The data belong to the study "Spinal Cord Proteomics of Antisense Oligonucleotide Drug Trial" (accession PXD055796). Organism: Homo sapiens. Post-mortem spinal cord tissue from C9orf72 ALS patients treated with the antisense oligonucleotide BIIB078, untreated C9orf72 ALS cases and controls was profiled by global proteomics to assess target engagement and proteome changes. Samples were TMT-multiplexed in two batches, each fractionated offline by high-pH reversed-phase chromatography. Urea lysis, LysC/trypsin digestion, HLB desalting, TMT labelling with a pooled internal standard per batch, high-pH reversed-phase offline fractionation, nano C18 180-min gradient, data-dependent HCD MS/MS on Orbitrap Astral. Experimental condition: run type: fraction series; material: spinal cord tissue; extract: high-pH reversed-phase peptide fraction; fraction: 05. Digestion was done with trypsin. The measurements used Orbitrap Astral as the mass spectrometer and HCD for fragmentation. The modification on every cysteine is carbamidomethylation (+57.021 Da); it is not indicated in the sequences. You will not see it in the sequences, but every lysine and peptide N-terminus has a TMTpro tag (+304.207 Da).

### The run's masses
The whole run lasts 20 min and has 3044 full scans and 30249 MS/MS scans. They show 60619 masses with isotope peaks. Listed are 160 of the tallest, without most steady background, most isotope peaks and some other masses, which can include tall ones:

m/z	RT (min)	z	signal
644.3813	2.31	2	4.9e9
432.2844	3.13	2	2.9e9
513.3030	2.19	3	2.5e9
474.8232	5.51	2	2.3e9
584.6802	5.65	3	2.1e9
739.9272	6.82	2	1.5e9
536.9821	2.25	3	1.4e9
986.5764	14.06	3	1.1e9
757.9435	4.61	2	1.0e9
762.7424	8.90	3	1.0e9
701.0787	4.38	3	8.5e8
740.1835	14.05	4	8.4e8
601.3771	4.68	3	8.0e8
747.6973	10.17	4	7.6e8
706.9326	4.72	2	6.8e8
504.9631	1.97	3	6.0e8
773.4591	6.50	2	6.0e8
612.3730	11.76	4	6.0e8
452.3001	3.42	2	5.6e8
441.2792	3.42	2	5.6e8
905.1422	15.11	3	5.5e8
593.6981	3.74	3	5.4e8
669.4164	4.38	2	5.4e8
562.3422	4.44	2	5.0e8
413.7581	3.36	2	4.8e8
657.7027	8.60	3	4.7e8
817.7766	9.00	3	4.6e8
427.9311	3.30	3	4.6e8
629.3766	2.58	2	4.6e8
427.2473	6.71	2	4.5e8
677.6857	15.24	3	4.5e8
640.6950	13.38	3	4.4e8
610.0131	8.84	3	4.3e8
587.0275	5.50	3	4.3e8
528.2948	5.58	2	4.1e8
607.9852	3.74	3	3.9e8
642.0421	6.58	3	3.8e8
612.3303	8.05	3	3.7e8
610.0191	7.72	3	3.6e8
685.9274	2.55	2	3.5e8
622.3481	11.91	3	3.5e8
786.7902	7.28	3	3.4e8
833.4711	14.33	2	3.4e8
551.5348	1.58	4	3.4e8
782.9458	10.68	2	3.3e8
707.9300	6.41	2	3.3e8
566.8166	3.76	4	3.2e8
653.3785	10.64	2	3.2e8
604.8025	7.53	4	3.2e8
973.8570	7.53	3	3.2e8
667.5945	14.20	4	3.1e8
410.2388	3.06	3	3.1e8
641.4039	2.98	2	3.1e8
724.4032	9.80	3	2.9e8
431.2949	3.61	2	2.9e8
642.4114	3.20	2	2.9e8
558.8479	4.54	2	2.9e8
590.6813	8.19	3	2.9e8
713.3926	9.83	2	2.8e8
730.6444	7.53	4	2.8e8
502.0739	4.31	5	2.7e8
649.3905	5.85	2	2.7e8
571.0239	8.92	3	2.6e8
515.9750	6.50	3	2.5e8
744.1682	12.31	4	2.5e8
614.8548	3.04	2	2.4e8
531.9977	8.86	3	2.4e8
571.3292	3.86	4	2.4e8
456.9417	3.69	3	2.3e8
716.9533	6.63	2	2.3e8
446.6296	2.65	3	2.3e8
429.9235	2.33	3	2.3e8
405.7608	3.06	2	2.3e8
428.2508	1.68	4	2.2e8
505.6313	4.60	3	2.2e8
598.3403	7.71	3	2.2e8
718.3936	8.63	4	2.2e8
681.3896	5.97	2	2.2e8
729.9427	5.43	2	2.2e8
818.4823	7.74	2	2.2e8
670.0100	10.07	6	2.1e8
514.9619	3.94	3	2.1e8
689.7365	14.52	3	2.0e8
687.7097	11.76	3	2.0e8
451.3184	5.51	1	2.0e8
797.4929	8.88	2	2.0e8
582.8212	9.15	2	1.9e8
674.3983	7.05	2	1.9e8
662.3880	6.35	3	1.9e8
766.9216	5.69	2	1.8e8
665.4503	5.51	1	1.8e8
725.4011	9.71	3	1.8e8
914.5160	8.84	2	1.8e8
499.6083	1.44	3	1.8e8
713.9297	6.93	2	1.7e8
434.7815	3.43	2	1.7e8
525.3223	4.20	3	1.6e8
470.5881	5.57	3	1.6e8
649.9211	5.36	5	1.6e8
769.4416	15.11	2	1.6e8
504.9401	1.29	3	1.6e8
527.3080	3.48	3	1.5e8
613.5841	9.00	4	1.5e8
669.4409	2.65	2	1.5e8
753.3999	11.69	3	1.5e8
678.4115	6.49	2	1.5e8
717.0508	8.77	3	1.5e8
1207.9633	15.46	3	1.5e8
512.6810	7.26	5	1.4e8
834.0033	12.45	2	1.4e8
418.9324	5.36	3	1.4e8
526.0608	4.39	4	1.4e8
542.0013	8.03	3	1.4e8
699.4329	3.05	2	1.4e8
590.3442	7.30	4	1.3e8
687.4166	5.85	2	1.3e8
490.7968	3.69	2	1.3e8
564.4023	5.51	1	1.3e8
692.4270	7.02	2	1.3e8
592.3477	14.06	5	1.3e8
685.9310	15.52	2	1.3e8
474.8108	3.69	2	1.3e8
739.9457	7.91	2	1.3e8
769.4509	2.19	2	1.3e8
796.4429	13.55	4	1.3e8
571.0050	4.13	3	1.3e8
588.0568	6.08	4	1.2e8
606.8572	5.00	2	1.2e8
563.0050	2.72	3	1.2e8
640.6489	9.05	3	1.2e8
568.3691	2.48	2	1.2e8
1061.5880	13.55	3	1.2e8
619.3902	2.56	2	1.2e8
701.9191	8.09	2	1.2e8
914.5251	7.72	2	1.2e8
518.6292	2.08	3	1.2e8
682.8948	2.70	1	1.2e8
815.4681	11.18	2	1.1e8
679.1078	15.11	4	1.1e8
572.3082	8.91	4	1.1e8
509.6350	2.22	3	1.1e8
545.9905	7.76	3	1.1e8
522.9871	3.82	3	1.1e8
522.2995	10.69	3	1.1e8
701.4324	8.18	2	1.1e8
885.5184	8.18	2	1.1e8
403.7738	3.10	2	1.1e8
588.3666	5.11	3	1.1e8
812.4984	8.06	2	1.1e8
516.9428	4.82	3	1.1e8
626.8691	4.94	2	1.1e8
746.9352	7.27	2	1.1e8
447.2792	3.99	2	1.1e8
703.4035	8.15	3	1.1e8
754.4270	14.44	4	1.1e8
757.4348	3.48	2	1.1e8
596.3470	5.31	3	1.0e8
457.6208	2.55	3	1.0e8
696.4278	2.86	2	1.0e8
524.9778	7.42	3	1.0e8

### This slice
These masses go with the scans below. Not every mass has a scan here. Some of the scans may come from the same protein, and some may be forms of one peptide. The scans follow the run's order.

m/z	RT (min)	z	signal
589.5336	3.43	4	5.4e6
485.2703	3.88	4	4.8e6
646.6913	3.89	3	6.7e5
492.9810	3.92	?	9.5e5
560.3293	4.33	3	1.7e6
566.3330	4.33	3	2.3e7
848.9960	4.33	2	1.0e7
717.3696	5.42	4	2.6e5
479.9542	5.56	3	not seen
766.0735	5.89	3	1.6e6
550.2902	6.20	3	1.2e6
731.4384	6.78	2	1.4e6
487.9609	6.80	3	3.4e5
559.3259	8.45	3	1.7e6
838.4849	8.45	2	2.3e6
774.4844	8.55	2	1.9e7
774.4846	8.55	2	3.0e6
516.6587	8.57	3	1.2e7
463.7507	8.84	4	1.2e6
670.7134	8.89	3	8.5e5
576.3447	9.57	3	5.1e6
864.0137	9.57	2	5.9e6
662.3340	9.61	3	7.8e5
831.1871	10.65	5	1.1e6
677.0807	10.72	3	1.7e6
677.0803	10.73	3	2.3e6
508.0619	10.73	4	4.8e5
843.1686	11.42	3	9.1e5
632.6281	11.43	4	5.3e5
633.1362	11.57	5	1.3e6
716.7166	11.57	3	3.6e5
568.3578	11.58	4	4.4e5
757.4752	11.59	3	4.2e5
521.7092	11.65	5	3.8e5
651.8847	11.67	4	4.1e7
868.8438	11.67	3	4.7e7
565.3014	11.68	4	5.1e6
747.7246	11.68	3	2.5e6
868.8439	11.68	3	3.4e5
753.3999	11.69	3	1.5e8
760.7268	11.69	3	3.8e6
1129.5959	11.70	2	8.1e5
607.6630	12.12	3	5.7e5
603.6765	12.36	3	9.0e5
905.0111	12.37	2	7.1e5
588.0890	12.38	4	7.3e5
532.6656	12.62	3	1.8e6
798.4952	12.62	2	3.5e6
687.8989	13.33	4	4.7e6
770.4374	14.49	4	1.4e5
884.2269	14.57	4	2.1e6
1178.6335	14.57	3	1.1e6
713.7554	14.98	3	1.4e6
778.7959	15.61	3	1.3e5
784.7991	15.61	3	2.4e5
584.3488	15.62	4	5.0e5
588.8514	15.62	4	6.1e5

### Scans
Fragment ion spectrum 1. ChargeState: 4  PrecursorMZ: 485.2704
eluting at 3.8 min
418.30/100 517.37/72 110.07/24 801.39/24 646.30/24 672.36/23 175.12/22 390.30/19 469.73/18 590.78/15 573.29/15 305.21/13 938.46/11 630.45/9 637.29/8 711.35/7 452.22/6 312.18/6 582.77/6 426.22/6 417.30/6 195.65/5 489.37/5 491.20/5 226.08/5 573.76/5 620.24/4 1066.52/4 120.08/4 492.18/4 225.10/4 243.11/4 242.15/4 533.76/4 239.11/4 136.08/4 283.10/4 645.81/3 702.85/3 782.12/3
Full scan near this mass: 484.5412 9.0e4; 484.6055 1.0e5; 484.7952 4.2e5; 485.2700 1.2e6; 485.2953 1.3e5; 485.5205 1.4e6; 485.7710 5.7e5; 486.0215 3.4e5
Best candidate: IVLQNGAHEVFNHR, probability 0.99
Peak annotations: 110.07: Imm-H; 120.08: Imm-F; 175.12: y1; 242.15: int LQ; 243.11: int QN; 305.21: intact tag; 312.18: y2; 390.30: a1; 418.30: b1; 426.22: y3; 469.73: y7^2+; 489.37: a2; 517.37: b2; 533.76: y9^2+; 573.29: y4; 590.78: y10^2+; 630.45: b3; 645.81: y11-18^2+; 646.30: y11-17^2+; 672.36: y5; 702.85: y12-17^2+; 711.35: y12^2+; 801.39: y6; 938.46: y7; 1066.52: y9

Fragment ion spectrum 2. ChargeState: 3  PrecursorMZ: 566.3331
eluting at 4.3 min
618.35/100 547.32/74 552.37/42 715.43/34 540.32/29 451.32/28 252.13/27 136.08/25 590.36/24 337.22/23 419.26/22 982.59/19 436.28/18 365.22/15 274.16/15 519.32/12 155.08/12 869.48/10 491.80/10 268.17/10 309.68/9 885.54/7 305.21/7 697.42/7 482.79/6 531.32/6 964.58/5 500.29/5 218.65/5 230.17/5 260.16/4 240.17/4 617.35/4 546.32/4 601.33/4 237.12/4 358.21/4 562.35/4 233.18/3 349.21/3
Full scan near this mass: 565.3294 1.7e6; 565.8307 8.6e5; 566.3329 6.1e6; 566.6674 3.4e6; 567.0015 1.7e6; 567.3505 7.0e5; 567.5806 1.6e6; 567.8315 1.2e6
Best candidate: NQAPPGLYTK, probability 0.99
Peak annotations: 136.08: Imm-Y; 155.08: int PG; 252.13: int PPG; 268.17: int PGL; 305.21: intact tag; 349.21: y3-18^2+; 365.22: int PPGL; 419.26: b1; 451.32: y1; 482.79: y6-18^2+; 491.80: y6^2+; 519.32: a2; 531.32: y7-18^2+; 540.32: y7^2+; 547.32: b2; 552.37: y2; 590.36: a3; 601.33: b3-17; 618.35: b3; 697.42: y3-18; 715.43: y3; 869.48: b6; 885.54: y5; 964.58: y6-18; 982.59: y6

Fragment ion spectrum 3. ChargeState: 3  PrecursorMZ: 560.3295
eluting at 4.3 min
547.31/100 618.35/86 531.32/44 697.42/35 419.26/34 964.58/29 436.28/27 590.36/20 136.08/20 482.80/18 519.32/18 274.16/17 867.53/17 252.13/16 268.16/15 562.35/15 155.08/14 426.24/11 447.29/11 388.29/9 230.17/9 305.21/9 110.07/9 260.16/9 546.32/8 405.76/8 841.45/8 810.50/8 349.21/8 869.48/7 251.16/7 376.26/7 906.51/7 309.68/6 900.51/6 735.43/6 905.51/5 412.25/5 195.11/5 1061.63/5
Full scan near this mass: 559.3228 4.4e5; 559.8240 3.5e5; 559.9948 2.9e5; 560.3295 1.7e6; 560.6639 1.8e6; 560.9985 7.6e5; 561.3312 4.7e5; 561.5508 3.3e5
Compared with scan 2, the neutral mass is about 18.01 Da lighter. Recurring here: scan 2's b1, b2, b3 and b6. Shifted by that mass, divided by the ion's charge: that scan's y3 to 697.42, y5 to 867.53, y6 to 964.58, y6^2+ to 482.80, y7^2+ to 531.32.
Best candidate: NQAPPGLYT(-h2o)K, probability 0.90
Peak annotations: 136.08: Imm-Y; 155.08: int PG; 195.11: int PP; 252.13: int PPG; 268.16: int PGL; 305.21: intact tag; 349.21: y3^2+; 405.76: y4^2+; 419.26: b1; 482.80: y6^2+; 519.32: a2; 531.32: y7^2+; 547.31: b2; 590.36: a3; 618.35: b3; 697.42: y3; 810.50: y4; 867.53: y5; 869.48: b6; 964.58: y6; 1061.63: y7

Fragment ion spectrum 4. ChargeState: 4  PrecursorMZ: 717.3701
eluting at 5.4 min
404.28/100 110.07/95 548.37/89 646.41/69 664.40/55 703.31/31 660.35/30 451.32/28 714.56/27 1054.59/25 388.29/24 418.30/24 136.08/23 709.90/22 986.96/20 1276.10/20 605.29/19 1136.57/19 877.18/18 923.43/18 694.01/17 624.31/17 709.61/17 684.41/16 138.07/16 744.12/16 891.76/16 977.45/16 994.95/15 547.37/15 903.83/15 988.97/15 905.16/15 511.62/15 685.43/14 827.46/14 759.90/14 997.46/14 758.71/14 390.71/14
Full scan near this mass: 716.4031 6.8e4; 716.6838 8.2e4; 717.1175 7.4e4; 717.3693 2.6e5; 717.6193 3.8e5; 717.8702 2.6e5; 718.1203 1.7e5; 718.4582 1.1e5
Best candidate: VPYYINHQAQTTCWDHPK, probability 0.99
Peak annotations: 110.07: Imm-H; 136.08: Imm-Y; 404.28: b1; 451.32: y1; 548.37: y2; 624.31: y7^2+; 660.35: b8^2+; 664.40: b3; 685.43: y3; 759.90: b10^2+; 827.46: b4; 1054.59: b6

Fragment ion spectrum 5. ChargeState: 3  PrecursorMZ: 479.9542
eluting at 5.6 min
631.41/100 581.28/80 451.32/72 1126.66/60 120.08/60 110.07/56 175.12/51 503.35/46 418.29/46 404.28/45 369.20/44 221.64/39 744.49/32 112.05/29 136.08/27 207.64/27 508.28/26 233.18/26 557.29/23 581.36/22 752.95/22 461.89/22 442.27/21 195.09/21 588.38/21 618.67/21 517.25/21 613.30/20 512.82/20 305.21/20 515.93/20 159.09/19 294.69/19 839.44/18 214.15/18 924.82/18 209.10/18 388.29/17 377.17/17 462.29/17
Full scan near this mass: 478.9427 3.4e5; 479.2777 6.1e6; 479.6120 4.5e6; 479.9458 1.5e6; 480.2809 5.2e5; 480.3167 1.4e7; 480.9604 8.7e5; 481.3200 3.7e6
Best candidate: VVQLLPDGHR, probability 0.99
Peak annotations: 110.07: Imm-H; 175.12: y1; 305.21: intact tag; 369.20: y3; 404.28: b1; 503.35: b2; 581.28: y5; 631.41: b3; 744.49: b4

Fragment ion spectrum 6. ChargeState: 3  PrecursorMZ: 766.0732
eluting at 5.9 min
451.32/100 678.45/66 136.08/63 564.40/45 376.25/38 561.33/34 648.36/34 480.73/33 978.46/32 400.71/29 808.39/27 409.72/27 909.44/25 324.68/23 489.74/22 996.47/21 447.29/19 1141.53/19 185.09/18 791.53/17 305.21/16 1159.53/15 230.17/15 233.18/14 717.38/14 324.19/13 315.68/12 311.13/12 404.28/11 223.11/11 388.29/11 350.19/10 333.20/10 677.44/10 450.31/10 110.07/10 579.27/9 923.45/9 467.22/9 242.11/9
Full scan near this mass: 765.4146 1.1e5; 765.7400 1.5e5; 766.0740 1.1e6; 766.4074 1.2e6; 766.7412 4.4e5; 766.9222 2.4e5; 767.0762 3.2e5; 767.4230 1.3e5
Best candidate: AANSCTSYSGTTLNLK, probability 0.99
Peak annotations: 136.08: Imm-Y; 305.21: intact tag; 376.25: b1; 447.29: b2; 451.32: y1; 561.33: b3; 564.40: y2; 648.36: b4; 678.45: y3; 791.53: y4; 808.39: b5; 909.44: b6; 978.46: b7-18; 996.47: b7; 1141.53: b8-18; 1159.53: b8

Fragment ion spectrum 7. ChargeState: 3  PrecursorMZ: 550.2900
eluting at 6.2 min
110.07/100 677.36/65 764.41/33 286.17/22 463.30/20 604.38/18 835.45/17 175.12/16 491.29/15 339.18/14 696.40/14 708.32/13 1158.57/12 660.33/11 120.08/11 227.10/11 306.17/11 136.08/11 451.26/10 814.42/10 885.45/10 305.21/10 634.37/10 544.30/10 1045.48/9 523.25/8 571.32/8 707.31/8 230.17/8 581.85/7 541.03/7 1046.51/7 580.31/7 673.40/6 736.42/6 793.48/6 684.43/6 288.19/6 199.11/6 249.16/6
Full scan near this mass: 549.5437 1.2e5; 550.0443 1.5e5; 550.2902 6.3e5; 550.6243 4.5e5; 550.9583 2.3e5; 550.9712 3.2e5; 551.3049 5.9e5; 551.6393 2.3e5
Best candidate: WLCAHPELYR, probability 0.99
Peak annotations: 110.07: Imm-H; 136.08: Imm-Y; 175.12: y1; 199.11: int PE-28; 227.10: int PE; 305.21: intact tag; 339.18: y5^2+; 451.26: y3; 463.30: a1; 491.29: b1; 523.25: y8^2+; 580.31: y4; 604.38: b2; 660.33: y5-17; 677.36: y5; 736.42: a3; 764.41: b3; 814.42: y6; 835.45: b4; 885.45: y7; 1045.48: y8; 1158.57: y9

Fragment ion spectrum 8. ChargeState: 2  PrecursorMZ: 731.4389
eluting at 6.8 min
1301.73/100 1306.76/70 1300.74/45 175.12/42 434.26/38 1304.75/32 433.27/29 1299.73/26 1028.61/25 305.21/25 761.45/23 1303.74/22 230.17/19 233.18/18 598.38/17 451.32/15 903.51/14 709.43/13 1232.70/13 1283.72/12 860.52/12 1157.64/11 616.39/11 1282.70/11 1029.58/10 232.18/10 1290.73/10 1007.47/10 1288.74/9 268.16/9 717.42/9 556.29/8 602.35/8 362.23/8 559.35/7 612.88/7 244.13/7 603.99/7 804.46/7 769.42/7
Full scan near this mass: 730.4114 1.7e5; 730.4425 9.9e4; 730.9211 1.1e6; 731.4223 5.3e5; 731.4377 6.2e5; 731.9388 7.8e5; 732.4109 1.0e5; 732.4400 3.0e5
Best candidate: GNLQSVGLTLR, probability 0.90
Peak annotations: 175.12: y1; 305.21: intact tag; 362.23: b1; 559.35: y5; 717.42: b4; 804.46: b5; 903.51: b6; 1157.64: b9-17

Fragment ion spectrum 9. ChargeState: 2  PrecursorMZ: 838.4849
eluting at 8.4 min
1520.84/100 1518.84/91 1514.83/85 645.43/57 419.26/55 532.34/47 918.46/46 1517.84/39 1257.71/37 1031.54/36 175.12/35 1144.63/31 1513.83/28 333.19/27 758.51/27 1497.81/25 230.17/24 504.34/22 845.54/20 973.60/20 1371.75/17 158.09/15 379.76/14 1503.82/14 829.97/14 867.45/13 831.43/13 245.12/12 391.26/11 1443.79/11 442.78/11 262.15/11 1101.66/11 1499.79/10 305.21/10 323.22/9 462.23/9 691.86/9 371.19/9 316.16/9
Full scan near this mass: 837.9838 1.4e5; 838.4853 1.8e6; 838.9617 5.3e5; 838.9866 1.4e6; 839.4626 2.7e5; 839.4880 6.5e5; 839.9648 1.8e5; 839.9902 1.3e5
Best candidate: NLLLSGAQLEASR, probability 0.99
Peak annotations: 158.09: y1-17; 175.12: y1; 245.12: y2-17; 262.15: y2; 305.21: intact tag; 316.16: y3-17; 333.19: y3; 371.19: int QLE; 391.26: a1; 419.26: b1; 462.23: y4; 504.34: a2; 532.34: b2; 645.43: b3; 758.51: b4; 829.97: parent-17^2+; 831.43: y8; 845.54: b5; 918.46: y9; 973.60: b7; 1031.54: y10; 1101.66: b8; 1144.63: y11; 1257.71: y12

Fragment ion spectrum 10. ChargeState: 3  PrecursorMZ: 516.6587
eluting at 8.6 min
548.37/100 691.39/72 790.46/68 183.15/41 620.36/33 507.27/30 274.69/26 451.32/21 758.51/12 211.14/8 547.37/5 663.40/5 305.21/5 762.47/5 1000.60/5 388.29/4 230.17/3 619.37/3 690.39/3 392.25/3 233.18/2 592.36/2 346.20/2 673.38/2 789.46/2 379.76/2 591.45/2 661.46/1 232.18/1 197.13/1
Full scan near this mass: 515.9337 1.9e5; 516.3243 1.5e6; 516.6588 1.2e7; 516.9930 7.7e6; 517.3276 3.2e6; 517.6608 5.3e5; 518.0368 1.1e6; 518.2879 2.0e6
Best candidate: SDIAVPIPK, probability 0.99
Peak annotations: 183.15: int PI-28; 197.13: int VP; 211.14: int PI; 274.69: y2^2+; 305.21: intact tag; 379.76: y4^2+; 392.25: b1; 451.32: y1; 507.27: b2; 548.37: y2; 592.36: a3; 620.36: b3; 661.46: y3; 663.40: a4; 673.38: b4-18; 691.39: b4; 758.51: y4; 762.47: a5; 790.46: b5; 1000.60: b7

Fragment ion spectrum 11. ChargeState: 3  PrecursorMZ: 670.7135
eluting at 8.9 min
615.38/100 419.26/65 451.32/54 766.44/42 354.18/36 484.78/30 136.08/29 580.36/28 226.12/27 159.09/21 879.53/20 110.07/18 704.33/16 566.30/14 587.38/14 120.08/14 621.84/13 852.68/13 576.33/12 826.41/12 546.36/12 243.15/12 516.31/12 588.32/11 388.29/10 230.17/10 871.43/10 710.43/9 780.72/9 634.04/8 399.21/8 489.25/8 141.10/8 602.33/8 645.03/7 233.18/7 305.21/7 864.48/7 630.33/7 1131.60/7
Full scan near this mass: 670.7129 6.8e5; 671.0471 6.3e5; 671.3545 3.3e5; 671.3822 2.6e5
Best candidate: NPVPQQYLWEK, probability 0.99
Peak annotations: 136.08: Imm-Y; 159.09: Imm-W; 226.12: int PQ; 305.21: intact tag; 354.18: int PQQ; 419.26: b1; 451.32: y1; 516.31: b2; 580.36: y2; 587.38: a3; 615.38: b3; 766.44: y3; 879.53: y4; 1131.60: b7

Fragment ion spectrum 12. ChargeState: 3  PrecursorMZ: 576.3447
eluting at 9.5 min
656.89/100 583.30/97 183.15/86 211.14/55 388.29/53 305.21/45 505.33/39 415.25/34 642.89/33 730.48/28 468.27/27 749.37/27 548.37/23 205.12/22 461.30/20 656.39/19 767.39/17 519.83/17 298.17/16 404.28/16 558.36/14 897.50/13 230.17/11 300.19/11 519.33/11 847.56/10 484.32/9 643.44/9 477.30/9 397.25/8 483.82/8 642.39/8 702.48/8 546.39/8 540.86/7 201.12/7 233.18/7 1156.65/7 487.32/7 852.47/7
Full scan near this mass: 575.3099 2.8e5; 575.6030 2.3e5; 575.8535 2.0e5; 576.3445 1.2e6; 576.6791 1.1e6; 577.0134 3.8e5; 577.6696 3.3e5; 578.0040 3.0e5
Best candidate: YDPSLKPLSV, probability 0.99
Peak annotations: 205.12: y2; 298.17: int PSL; 300.19: y3-18; 305.21: intact tag; 397.25: y4-18; 415.25: y4; 468.27: b1; 583.30: b2; 656.89: b6^2+; 730.48: int PSLK; 749.37: b4-18; 767.39: b4; 847.56: y5

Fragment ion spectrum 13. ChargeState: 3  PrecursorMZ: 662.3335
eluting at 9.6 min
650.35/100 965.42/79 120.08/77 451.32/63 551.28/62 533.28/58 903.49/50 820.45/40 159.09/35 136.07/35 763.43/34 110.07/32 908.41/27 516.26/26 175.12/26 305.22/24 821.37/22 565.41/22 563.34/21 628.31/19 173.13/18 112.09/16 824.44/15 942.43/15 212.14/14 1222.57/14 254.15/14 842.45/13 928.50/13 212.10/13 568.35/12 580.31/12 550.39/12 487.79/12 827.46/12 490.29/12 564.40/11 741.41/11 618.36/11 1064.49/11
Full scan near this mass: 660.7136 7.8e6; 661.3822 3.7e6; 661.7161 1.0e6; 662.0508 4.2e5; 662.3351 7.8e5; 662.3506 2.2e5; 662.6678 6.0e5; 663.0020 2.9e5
Best candidate: MDVLGTVGSCGAPNFR, probability 0.99
Peak annotations: 112.09: Imm-R-17; 120.08: Imm-F; 175.12: y1; 212.10: int PN; 305.22: intact tag; 516.26: y4-17; 533.28: y4; 551.28: b2; 650.35: b3; 763.43: b4; 820.45: b5; 821.37: y7; 903.49: b6-18; 908.41: y8; 965.42: y9; 1064.49: y10; 1222.57: y12

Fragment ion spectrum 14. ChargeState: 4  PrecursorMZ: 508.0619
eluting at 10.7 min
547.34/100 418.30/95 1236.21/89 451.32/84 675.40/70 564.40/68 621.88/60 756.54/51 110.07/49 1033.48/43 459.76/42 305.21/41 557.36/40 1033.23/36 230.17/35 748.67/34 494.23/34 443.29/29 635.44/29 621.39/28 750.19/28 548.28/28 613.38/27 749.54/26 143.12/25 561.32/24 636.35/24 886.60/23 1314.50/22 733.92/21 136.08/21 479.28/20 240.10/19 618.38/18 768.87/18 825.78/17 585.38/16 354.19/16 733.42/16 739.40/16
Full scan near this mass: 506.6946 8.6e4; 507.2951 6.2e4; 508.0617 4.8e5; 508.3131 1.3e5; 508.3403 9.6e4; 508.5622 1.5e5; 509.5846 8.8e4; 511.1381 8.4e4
Best candidate: LEAGLEQVHLALK, probability 0.99
Peak annotations: 110.07: Imm-H; 305.21: intact tag; 418.30: b1; 443.29: y5^2+; 451.32: y1; 494.23: int EQVH; 547.34: b2; 564.40: y2; 618.38: b3; 635.44: y3; 675.40: b4; 733.42: b11^2+; 733.92: b11^2+ M+1

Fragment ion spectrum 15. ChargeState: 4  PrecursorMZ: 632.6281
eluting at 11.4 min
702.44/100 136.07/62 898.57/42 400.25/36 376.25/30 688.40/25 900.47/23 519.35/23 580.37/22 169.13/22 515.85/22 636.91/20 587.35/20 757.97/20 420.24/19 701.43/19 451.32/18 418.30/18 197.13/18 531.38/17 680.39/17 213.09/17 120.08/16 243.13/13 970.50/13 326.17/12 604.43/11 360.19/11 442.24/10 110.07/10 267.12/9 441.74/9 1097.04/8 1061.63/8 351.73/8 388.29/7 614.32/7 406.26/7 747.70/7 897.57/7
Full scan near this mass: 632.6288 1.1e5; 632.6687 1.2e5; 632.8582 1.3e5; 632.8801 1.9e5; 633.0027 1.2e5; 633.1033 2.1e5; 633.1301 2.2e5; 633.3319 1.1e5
Best candidate: APNTPDILEIEFKK, probability 0.99
Peak annotations: 120.08: Imm-F; 326.17: int PDI; 376.25: b1; 451.32: y1; 515.85: y3^2+; 580.37: y4^2+; 587.35: b3; 636.91: y5^2+; 688.40: b4; 701.43: y6^2+; 757.97: y7^2+; 900.47: b6

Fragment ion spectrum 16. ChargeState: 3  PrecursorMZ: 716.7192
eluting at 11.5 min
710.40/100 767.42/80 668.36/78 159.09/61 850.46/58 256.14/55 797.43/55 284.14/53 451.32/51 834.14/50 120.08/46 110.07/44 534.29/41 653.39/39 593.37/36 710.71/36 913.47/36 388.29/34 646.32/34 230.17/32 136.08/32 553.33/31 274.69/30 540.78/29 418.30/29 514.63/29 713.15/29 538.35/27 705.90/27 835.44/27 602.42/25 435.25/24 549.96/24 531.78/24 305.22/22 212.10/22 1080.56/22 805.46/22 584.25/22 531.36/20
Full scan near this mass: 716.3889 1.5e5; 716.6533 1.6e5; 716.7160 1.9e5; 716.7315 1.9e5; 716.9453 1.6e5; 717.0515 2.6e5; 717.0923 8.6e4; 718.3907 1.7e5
Best candidate: FTDVTLSPWSGDSK, probability 0.99
Peak annotations: 120.08: Imm-F; 159.09: Imm-W; 256.14: int PW-28; 284.14: int PW; 451.32: y1; 531.78: y7-18^2+; 538.35: y2; 540.78: y7^2+; 553.33: b2; 653.39: y3; 668.36: b3; 710.40: y4; 710.71: parent-18^3+; 767.42: b4; 797.43: y5; 850.46: b5-18; 1080.56: y7

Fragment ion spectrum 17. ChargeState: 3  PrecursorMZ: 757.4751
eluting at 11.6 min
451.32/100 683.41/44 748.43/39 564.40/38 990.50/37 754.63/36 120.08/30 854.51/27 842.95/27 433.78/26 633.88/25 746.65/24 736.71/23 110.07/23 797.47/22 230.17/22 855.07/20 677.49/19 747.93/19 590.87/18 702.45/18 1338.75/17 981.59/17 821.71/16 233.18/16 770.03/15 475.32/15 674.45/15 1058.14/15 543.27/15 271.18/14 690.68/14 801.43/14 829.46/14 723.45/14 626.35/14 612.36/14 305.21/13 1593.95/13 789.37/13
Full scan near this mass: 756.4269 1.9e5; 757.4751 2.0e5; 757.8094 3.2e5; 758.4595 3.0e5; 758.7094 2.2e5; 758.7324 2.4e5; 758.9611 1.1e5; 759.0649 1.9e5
Best candidate: KEALESVEVLIK, probability 0.99
Peak annotations: 305.21: intact tag; 433.78: b2^2+; 451.32: y1; 564.40: y2; 633.88: b6^2+; 677.49: y3; 683.41: b7^2+; 747.93: b8^2+; 797.47: b9^2+; 1593.95: b9

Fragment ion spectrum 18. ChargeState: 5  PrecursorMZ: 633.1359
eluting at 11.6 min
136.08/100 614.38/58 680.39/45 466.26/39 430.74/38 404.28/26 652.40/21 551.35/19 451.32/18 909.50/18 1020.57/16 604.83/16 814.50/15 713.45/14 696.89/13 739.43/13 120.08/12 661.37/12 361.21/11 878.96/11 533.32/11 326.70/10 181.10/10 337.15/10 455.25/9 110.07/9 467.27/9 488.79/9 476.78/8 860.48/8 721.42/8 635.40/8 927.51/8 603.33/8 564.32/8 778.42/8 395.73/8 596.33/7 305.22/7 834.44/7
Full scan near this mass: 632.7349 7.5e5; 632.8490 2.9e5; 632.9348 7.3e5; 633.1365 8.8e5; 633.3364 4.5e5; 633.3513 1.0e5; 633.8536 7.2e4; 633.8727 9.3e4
Best candidate: VFTSSTISGGYAEYALAADHTVYK as its M+2 isotope, probability 0.99
Peak annotations: 110.07: Imm-H; 120.08: Imm-F; 136.08: Imm-Y; 305.22: intact tag; 404.28: b1; 451.32: y1; 467.27: y5-18^2+; 551.35: b2; 596.33: y8-17^2+; 604.83: y8^2+; 614.38: y2; 652.40: b3; 661.37: y9^2+; 696.89: y10^2+; 713.45: y3; 721.42: b4-18; 739.43: b4; 778.42: y11^2+; 814.50: y4; 834.44: y12-17^2+; 909.50: b6-18; 927.51: b6

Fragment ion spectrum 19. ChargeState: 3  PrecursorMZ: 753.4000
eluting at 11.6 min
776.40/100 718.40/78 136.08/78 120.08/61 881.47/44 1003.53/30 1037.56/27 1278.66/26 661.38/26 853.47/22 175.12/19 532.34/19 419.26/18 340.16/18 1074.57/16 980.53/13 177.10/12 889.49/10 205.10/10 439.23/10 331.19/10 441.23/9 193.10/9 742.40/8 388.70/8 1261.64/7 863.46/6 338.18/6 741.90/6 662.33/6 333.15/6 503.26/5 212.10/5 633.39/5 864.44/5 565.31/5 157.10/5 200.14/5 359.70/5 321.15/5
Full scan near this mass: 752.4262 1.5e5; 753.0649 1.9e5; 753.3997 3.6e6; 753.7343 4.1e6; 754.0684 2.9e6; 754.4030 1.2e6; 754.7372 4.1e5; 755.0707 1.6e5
Best candidate: NLEGYVGFANLPNQVYR, probability 0.99
Peak annotations: 120.08: Imm-F; 136.08: Imm-Y; 157.10: int VG; 175.12: y1; 177.10: int GF-28; 205.10: int GF; 212.10: int PN; 321.15: y2-17; 333.15: int FAN; 338.18: y2; 340.16: int PNQ; 388.70: y6^2+; 419.26: b1; 439.23: int NLPN; 532.34: b2; 565.31: y4; 633.39: a3; 661.38: b3; 662.33: y5-17; 718.40: b4; 776.40: y6; 853.47: a5; 863.46: b5-18; 864.44: b5-17; 881.47: b5; 889.49: y7; 980.53: b6; 1003.53: y8; 1037.56: b7; 1074.57: y9; 1261.64: y11-17; 1278.66: y11

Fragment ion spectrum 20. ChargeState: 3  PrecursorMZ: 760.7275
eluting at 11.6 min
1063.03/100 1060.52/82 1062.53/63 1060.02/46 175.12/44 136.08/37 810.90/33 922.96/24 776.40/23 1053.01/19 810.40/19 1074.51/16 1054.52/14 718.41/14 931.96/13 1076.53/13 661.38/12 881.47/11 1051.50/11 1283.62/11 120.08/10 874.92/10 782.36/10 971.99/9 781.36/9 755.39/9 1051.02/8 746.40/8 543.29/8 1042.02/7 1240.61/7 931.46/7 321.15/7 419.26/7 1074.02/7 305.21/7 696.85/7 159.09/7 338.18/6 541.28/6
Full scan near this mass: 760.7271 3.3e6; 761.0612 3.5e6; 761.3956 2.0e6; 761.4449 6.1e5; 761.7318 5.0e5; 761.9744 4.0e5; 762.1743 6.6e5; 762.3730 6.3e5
Best candidate: not identified

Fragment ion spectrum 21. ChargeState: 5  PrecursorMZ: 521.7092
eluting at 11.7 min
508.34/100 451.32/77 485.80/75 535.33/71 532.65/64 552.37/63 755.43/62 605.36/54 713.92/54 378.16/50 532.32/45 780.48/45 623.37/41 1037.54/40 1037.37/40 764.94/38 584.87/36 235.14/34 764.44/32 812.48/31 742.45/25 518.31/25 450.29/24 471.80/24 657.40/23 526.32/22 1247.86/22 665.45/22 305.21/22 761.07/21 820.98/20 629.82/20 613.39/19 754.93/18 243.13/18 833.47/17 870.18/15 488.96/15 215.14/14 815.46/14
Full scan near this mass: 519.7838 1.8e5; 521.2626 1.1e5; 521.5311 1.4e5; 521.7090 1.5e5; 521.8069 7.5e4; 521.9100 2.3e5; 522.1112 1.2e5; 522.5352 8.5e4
Best candidate: DRLPLAVVGSNTIIEVN(deam)GK, probability 0.90
Peak annotations: 215.14: int TI; 243.13: int IE; 305.21: intact tag; 450.29: b5^2+; 451.32: y1; 485.80: b6^2+; 508.34: y2; 518.31: parent-17^5+; 535.33: b7^2+; 584.87: b8^2+; 605.36: y3-18; 613.39: b9^2+; 623.37: y3; 713.92: b11^2+; 755.43: b12-18^2+; 764.44: b12^2+; 764.94: b12^2+ M+1; 820.98: b13^2+; 833.47: y5-18

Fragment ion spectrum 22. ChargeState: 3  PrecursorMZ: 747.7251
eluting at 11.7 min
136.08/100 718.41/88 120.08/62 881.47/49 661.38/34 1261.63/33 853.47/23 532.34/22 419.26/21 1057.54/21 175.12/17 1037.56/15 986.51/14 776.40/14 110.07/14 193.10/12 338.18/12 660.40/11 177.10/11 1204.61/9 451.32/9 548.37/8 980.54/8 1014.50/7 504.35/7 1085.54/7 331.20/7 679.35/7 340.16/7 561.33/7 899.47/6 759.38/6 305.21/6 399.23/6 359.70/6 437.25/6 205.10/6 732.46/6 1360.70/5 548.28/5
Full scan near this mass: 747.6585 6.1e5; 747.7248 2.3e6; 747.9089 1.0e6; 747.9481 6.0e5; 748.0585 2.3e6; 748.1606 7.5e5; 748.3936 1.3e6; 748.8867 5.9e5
Relative to scan 19, this peptide measures about 17.02 Da lighter. Shared peaks include scan 19's b3, b4, b5, b6, b7, y1, y2 and y6. Shifted by that mass: that scan's y8 to 986.51, y9 to 1057.54, y11 to 1261.63.
Best candidate: NLEGYVGFAN(-nh3)LPNQVYR, probability 0.75
Peak annotations: 120.08: Imm-F; 136.08: Imm-Y; 175.12: y1; 177.10: int GF-28; 205.10: int GF; 305.21: intact tag; 338.18: y2; 340.16: int PNQ; 419.26: b1; 437.25: y3; 504.35: a2; 532.34: b2; 548.28: y4-17; 661.38: b3; 679.35: y5; 718.41: b4; 759.38: y6-17; 776.40: y6; 853.47: a5; 881.47: b5; 980.54: b6; 986.51: y8; 1037.56: b7; 1057.54: y9; 1204.61: y10; 1261.63: y11; 1360.70: y12

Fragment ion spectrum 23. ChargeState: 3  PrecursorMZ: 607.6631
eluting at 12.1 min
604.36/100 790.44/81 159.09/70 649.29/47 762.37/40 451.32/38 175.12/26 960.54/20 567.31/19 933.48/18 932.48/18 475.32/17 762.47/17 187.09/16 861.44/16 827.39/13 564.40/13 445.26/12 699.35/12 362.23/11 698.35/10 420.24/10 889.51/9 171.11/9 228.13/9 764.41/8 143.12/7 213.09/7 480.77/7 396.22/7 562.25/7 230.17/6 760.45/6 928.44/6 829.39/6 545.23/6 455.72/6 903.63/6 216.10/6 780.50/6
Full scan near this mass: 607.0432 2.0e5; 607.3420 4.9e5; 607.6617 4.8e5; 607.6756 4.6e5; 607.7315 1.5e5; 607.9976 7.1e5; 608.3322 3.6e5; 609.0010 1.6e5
Best candidate: ILNDEAAWNELAR as its M+2 isotope, probability 0.35
Peak annotations: 159.09: Imm-W; 175.12: y1; 760.45: b4; 889.51: b5; 960.54: b6

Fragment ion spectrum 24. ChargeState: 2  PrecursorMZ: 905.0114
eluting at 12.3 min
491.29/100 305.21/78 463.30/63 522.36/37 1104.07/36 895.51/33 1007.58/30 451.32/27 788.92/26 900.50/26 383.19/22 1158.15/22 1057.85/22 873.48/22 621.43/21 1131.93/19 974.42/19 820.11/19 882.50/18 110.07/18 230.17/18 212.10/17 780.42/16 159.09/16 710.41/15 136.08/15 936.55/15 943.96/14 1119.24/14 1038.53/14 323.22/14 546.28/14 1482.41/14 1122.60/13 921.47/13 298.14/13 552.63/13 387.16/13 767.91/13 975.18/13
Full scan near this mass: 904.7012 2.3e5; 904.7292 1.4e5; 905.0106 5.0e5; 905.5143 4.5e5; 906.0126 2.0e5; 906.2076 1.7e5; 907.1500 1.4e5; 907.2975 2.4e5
Best candidate: WPVDAWEVAK, probability 0.99
Peak annotations: 159.09: Imm-W; 305.21: intact tag; 383.19: int PVDA; 387.16: int AWE; 451.32: y1; 463.30: a1; 491.29: b1; 522.36: y2; 621.43: y3; 873.48: b5; 936.55: y5; 1007.58: y6; 1122.60: y7

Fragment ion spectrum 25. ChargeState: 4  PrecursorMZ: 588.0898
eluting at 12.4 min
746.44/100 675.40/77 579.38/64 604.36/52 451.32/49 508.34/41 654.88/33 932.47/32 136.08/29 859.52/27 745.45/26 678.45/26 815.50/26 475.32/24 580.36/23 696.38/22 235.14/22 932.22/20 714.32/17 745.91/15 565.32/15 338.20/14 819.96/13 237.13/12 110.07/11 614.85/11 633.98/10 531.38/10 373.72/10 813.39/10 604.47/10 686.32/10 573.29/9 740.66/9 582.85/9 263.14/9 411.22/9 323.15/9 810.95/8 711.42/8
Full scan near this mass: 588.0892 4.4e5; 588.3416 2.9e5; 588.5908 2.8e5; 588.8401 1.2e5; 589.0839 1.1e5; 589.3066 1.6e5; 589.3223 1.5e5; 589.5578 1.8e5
Best candidate: GLEAALVYVENAHVAGK, probability 0.99
Peak annotations: 110.07: Imm-H; 136.08: Imm-Y; 235.14: int VY-28; 237.13: int HV; 263.14: int VY; 323.15: int NAH; 451.32: y1; 475.32: b2; 508.34: y2; 565.32: y8^2+; 579.38: y3; 604.36: b3; 614.85: y9^2+; 675.40: b4; 678.45: y4; 696.38: y10^2+; 745.91: y11^2+; 746.44: b5; 815.50: y5; 859.52: b6

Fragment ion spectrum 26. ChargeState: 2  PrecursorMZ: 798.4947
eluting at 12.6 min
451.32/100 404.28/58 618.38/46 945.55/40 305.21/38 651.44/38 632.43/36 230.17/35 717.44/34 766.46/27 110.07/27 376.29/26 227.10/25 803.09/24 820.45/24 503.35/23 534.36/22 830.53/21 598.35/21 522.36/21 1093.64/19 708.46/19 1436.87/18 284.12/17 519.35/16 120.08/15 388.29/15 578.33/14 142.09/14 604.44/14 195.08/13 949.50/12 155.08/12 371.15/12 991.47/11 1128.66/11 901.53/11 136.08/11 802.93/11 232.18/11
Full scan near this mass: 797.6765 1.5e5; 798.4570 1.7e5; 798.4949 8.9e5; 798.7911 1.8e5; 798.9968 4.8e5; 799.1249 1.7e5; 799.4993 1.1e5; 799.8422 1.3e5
Best candidate: VVDVLDSIK, probability 0.99
Peak annotations: 305.21: intact tag; 376.29: a1; 404.28: b1; 451.32: y1; 503.35: b2; 618.38: b3; 651.44: y3; 717.44: b4; 766.46: y4; 830.53: b5; 945.55: b6; 1093.64: y7

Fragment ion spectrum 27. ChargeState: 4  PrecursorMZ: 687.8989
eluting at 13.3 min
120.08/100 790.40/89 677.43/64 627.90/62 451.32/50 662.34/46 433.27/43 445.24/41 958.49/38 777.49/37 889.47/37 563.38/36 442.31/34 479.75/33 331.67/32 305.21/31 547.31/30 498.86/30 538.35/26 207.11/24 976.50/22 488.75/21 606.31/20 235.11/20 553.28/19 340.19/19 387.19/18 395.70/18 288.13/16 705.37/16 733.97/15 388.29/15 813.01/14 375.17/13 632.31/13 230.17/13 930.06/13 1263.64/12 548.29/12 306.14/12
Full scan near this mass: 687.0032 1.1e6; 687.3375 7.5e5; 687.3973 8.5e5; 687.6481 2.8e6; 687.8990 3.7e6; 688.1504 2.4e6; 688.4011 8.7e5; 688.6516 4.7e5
Best candidate: QNDQVSFASLVEELKK as its M+1 isotope, probability 0.99
Peak annotations: 120.08: Imm-F; 207.11: int SF-28; 235.11: int SF; 288.13: int SFA-18; 305.21: intact tag; 306.14: int SFA; 433.27: b1; 442.31: y2^2+; 451.32: y1; 498.86: y3^2+; 547.31: b2; 563.38: y4^2+; 627.90: y5^2+; 662.34: b3; 677.43: y6^2+; 733.97: y7^2+; 777.49: y8^2+; 790.40: b4; 813.01: y9^2+; 889.47: b5; 930.06: y11^2+; 958.49: b6-18; 976.50: b6; 1263.64: b9-18

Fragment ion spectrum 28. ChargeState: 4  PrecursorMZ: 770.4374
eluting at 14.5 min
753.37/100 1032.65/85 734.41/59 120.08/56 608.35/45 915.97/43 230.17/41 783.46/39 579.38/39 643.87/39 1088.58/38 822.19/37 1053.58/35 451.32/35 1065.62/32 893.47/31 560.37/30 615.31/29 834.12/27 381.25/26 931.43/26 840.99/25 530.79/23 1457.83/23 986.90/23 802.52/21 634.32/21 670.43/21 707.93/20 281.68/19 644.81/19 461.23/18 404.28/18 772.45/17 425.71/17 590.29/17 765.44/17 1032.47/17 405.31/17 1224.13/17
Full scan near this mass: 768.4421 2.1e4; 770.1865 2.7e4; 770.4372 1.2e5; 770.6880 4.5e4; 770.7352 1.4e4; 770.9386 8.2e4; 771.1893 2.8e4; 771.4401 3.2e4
Best candidate: EGFDPAIVKDPLFYLDAQK, probability 0.90
Peak annotations: 120.08: Imm-F; 281.68: y2-17^2+; 381.25: int PAIV; 451.32: y1; 579.38: y2; 753.37: b4; 765.44: y4; 783.46: b9^2+

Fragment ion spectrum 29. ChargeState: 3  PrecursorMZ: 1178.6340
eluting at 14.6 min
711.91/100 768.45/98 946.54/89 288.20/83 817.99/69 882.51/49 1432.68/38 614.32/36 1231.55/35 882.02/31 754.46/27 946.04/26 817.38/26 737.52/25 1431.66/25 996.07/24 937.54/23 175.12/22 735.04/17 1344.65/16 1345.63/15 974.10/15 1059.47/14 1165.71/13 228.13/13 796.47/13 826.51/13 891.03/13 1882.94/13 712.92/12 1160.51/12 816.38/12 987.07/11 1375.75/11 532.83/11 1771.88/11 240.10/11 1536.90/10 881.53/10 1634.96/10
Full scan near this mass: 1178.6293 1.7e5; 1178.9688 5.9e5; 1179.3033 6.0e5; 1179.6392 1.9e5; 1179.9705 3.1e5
Best candidate: KPTETQELVQQVLSLATQDSDNPDLR, probability 0.99
Peak annotations: 175.12: y1; 228.13: int VQ; 288.20: y2; 532.83: b4^2+; 614.32: y5; 711.91: b7^2+; 737.52: b1; 768.45: b8^2+; 816.38: y7; 817.99: b9^2+; 882.02: b10^2+; 882.51: b10^2+ M+1; 937.54: b11-17^2+; 946.04: b11^2+; 987.07: b12-17^2+; 1059.47: y9; 1160.51: y10; 1165.71: b5; 1231.55: y11; 1344.65: y12; 1431.66: y13; 1634.96: b9; 1771.88: y16

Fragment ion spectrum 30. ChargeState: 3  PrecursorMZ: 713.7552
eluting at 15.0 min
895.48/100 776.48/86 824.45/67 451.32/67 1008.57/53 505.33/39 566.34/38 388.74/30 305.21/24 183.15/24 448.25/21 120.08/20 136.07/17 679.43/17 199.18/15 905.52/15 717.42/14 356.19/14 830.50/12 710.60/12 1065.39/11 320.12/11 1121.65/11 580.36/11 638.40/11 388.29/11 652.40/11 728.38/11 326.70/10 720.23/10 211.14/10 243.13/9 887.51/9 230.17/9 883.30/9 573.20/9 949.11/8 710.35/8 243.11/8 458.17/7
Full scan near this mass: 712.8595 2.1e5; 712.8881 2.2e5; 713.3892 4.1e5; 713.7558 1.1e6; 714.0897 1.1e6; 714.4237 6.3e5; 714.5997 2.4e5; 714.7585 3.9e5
Best candidate: SIFGDALLIEPLDK, probability 0.99
Peak annotations: 120.08: Imm-F; 183.15: int PL-28; 211.14: int PL; 243.13: int IE; 305.21: intact tag; 320.12: int FGD; 388.74: y4^2+; 451.32: y1; 505.33: b2; 566.34: y2; 652.40: b3; 679.43: y3; 776.48: y4; 824.45: b5; 887.51: y5-18; 895.48: b6; 905.52: y5; 1008.57: b7; 1121.65: b8

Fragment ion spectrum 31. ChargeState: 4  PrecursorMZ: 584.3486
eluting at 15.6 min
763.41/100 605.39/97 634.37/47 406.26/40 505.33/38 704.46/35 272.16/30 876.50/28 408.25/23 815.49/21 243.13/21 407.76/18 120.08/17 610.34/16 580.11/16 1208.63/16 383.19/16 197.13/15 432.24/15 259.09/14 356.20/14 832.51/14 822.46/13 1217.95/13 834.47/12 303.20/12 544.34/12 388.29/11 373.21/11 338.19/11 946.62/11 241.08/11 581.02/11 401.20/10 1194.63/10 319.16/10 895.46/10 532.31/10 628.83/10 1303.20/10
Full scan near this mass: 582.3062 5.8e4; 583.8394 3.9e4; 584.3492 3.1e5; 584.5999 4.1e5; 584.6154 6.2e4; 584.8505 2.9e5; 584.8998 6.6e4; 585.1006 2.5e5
Best candidate: TVEELLETGLIQVAT(-h2o)K, probability 0.90
Peak annotations: 241.08: int EE-18; 243.13: int EL; 259.09: int EE; 272.16: int TGL; 303.20: y3^2+; 401.20: int LETG; 406.26: b1; 407.76: y5-18^2+; 408.25: y5-17^2+; 505.33: b2; 605.39: y3; 634.37: b3; 704.46: y4; 763.41: b4; 815.49: y5-17; 832.51: y5; 876.50: b5

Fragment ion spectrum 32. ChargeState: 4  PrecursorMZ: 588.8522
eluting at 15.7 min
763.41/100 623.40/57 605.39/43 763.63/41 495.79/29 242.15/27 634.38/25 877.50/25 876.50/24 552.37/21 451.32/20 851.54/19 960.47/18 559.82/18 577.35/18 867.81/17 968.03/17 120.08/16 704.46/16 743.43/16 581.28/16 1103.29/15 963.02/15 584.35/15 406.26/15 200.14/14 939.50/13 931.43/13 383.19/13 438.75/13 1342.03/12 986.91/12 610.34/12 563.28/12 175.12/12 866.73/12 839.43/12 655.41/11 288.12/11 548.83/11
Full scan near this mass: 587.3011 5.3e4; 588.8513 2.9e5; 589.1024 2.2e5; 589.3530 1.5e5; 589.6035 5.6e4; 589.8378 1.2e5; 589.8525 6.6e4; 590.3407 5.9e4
Against scan 31, the neutral mass is about 18.01 Da heavier. Shared peaks include scan 31's b1, b3, b4 and b5. Shifted by that mass: that scan's y3 to 623.40.
Best candidate: TVEELLETGLIQVATK, probability 0.90
Peak annotations: 242.15: int IQ; 288.12: int ETG; 406.26: b1; 451.32: y1; 552.37: y2; 584.35: parent-18^4+; 605.39: y3-18; 623.40: y3; 634.38: b3; 704.46: y4-18; 763.41: b4; 876.50: b5; 877.50: b5 M+1

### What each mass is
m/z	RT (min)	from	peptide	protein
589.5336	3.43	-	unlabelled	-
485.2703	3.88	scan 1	IVLQNGAHEVFNHR	CRYZ
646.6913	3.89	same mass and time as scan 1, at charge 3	IVLQNGAHEVFNHR	CRYZ
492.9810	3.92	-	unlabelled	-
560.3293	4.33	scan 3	NQAPPGLYT(-h2o)K	ASS1
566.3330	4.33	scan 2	NQAPPGLYTK	ASS1
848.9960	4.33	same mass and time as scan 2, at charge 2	NQAPPGLYTK	ASS1
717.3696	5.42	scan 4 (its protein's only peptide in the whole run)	VPYYINHQAQTTCWDHPK	DRP2 (rests on one peptide)
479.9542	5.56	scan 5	VVQLLPDGHR	PALD1
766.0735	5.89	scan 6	AANSCTSYSGTTLNLK	LIMCH1
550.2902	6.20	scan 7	WLCAHPELYR	PALD1
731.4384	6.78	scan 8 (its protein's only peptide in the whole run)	GNLQSVGLTLR	PDZD8 (rests on one peptide)
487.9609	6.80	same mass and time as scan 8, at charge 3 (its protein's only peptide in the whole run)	GNLQSVGLTLR	PDZD8 (rests on one peptide)
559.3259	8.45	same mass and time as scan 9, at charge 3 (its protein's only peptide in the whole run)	NLLLSGAQLEASR	SFXN3 (rests on one peptide)
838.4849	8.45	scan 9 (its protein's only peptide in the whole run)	NLLLSGAQLEASR	SFXN3 (rests on one peptide)
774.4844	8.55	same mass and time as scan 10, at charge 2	SDIAVPIPK	CRYZ
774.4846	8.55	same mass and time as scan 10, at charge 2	SDIAVPIPK	CRYZ
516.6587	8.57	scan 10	SDIAVPIPK	CRYZ
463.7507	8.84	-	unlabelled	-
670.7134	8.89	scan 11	NPVPQQYLWEK	CADM3
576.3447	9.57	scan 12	YDPSLKPLSV	CA2
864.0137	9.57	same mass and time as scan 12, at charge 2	YDPSLKPLSV	CA2
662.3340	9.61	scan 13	MDVLGTVGSCGAPNFR	PALD1
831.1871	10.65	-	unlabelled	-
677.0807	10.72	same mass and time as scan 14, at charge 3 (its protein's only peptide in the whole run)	LEAGLEQVHLALK	DYSF (rests on one peptide)
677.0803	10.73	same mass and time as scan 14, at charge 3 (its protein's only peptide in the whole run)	LEAGLEQVHLALK	DYSF (rests on one peptide)
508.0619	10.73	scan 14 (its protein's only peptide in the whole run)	LEAGLEQVHLALK	DYSF (rests on one peptide)
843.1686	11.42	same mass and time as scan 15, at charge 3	APNTPDILEIEFKK	ASS1
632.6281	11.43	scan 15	APNTPDILEIEFKK	ASS1
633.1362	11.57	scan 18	VFTSSTISGGYAEYALAADHTVYK as its M+2 isotope	CRYZ
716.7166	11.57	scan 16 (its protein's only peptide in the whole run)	FTDVTLSPWSGDSK	GRAMD1A (rests on one peptide)
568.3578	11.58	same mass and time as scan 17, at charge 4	KEALESVEVLIK	CKAP5
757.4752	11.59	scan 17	KEALESVEVLIK	CKAP5
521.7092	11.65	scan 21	DRLPLAVVGSNTIIEVN(deam)GK	SEPTIN7
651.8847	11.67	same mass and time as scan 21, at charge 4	DRLPLAVVGSNTIIEVN(deam)GK	SEPTIN7
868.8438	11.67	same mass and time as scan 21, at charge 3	DRLPLAVVGSNTIIEVN(deam)GK	SEPTIN7
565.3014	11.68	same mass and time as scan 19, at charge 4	NLEGYVGFANLPNQVYR	SEPTIN7
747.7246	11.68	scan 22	NLEGYVGFAN(-nh3)LPNQVYR (uncertain)	SEPTIN7, if the peptide is right
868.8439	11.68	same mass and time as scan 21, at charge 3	DRLPLAVVGSNTIIEVN(deam)GK	SEPTIN7
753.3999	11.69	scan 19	NLEGYVGFANLPNQVYR	SEPTIN7
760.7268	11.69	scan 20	unlabelled	-
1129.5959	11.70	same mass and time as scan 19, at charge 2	NLEGYVGFANLPNQVYR	SEPTIN7
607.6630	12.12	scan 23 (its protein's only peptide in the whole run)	ILNDEAAWNELAR as its M+2 isotope (only a guess)	WDR19, if the peptide is right (rests on one peptide)
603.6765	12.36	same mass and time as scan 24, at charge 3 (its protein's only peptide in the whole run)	WPVDAWEVAK	CXorf38 (rests on one peptide)
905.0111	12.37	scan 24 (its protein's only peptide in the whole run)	WPVDAWEVAK	CXorf38 (rests on one peptide)
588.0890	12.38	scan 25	GLEAALVYVENAHVAGK	CKAP5
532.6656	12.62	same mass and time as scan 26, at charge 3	VVDVLDSIK	CA2
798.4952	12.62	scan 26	VVDVLDSIK	CA2
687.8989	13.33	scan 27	QNDQVSFASLVEELKK as its M+1 isotope	KTN1
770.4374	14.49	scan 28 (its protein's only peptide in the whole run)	EGFDPAIVKDPLFYLDAQK	SLC27A4 (rests on one peptide)
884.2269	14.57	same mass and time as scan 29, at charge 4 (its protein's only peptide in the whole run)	KPTETQELVQQVLSLATQDSDNPDLR	AP1B1 (rests on one peptide)
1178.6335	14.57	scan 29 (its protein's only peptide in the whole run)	KPTETQELVQQVLSLATQDSDNPDLR	AP1B1 (rests on one peptide)
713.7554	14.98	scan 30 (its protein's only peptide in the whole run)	SIFGDALLIEPLDK	PLCB3 (rests on one peptide)
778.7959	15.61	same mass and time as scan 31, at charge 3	TVEELLETGLIQVAT(-h2o)K	KTN1
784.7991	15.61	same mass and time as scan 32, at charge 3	TVEELLETGLIQVATK	KTN1
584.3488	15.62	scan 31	TVEELLETGLIQVAT(-h2o)K	KTN1
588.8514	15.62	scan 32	TVEELLETGLIQVATK	KTN1

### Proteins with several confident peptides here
- Scans 1, 10 and 18: 3 peptides of Quinone oxidoreductase (CRYZ, Q08257). These scans cover residues 26-34, 93-116 and 188-201 of its 329 residues.
- Scans 2, 3 and 15: 2 peptides of Argininosuccinate synthase (ASS1, P00966). These scans cover residues 200-209 and 216-229 of its 412 residues.
- Scans 5, 7 and 13: 3 peptides of Paladin (PALD1, Q9ULE6). These scans cover residues 109-124, 453-462 and 712-721 of its 856 residues.
- Scans 12 and 26: 2 peptides of Carbonic anhydrase 2 (CA2, P00918). These scans cover residues 40-49 and 159-167 of its 260 residues.
- Scans 17 and 25: 2 peptides of Cytoskeleton-associated protein 5 (CKAP5, Q14008). These scans cover residues 68-84 and 297-308 of its 2032 residues.
- Scans 19 and 21: 2 peptides of Septin-7 (SEPTIN7, Q16181). These scans cover residues 26-42 and 242-260 of its 437 residues. Scan 22 may belong here too.
- Scans 27, 31 and 32: 2 peptides of Kinectin (KTN1, Q86UP2). These scans cover residues 746-761 and 786-801 of its 1357 residues.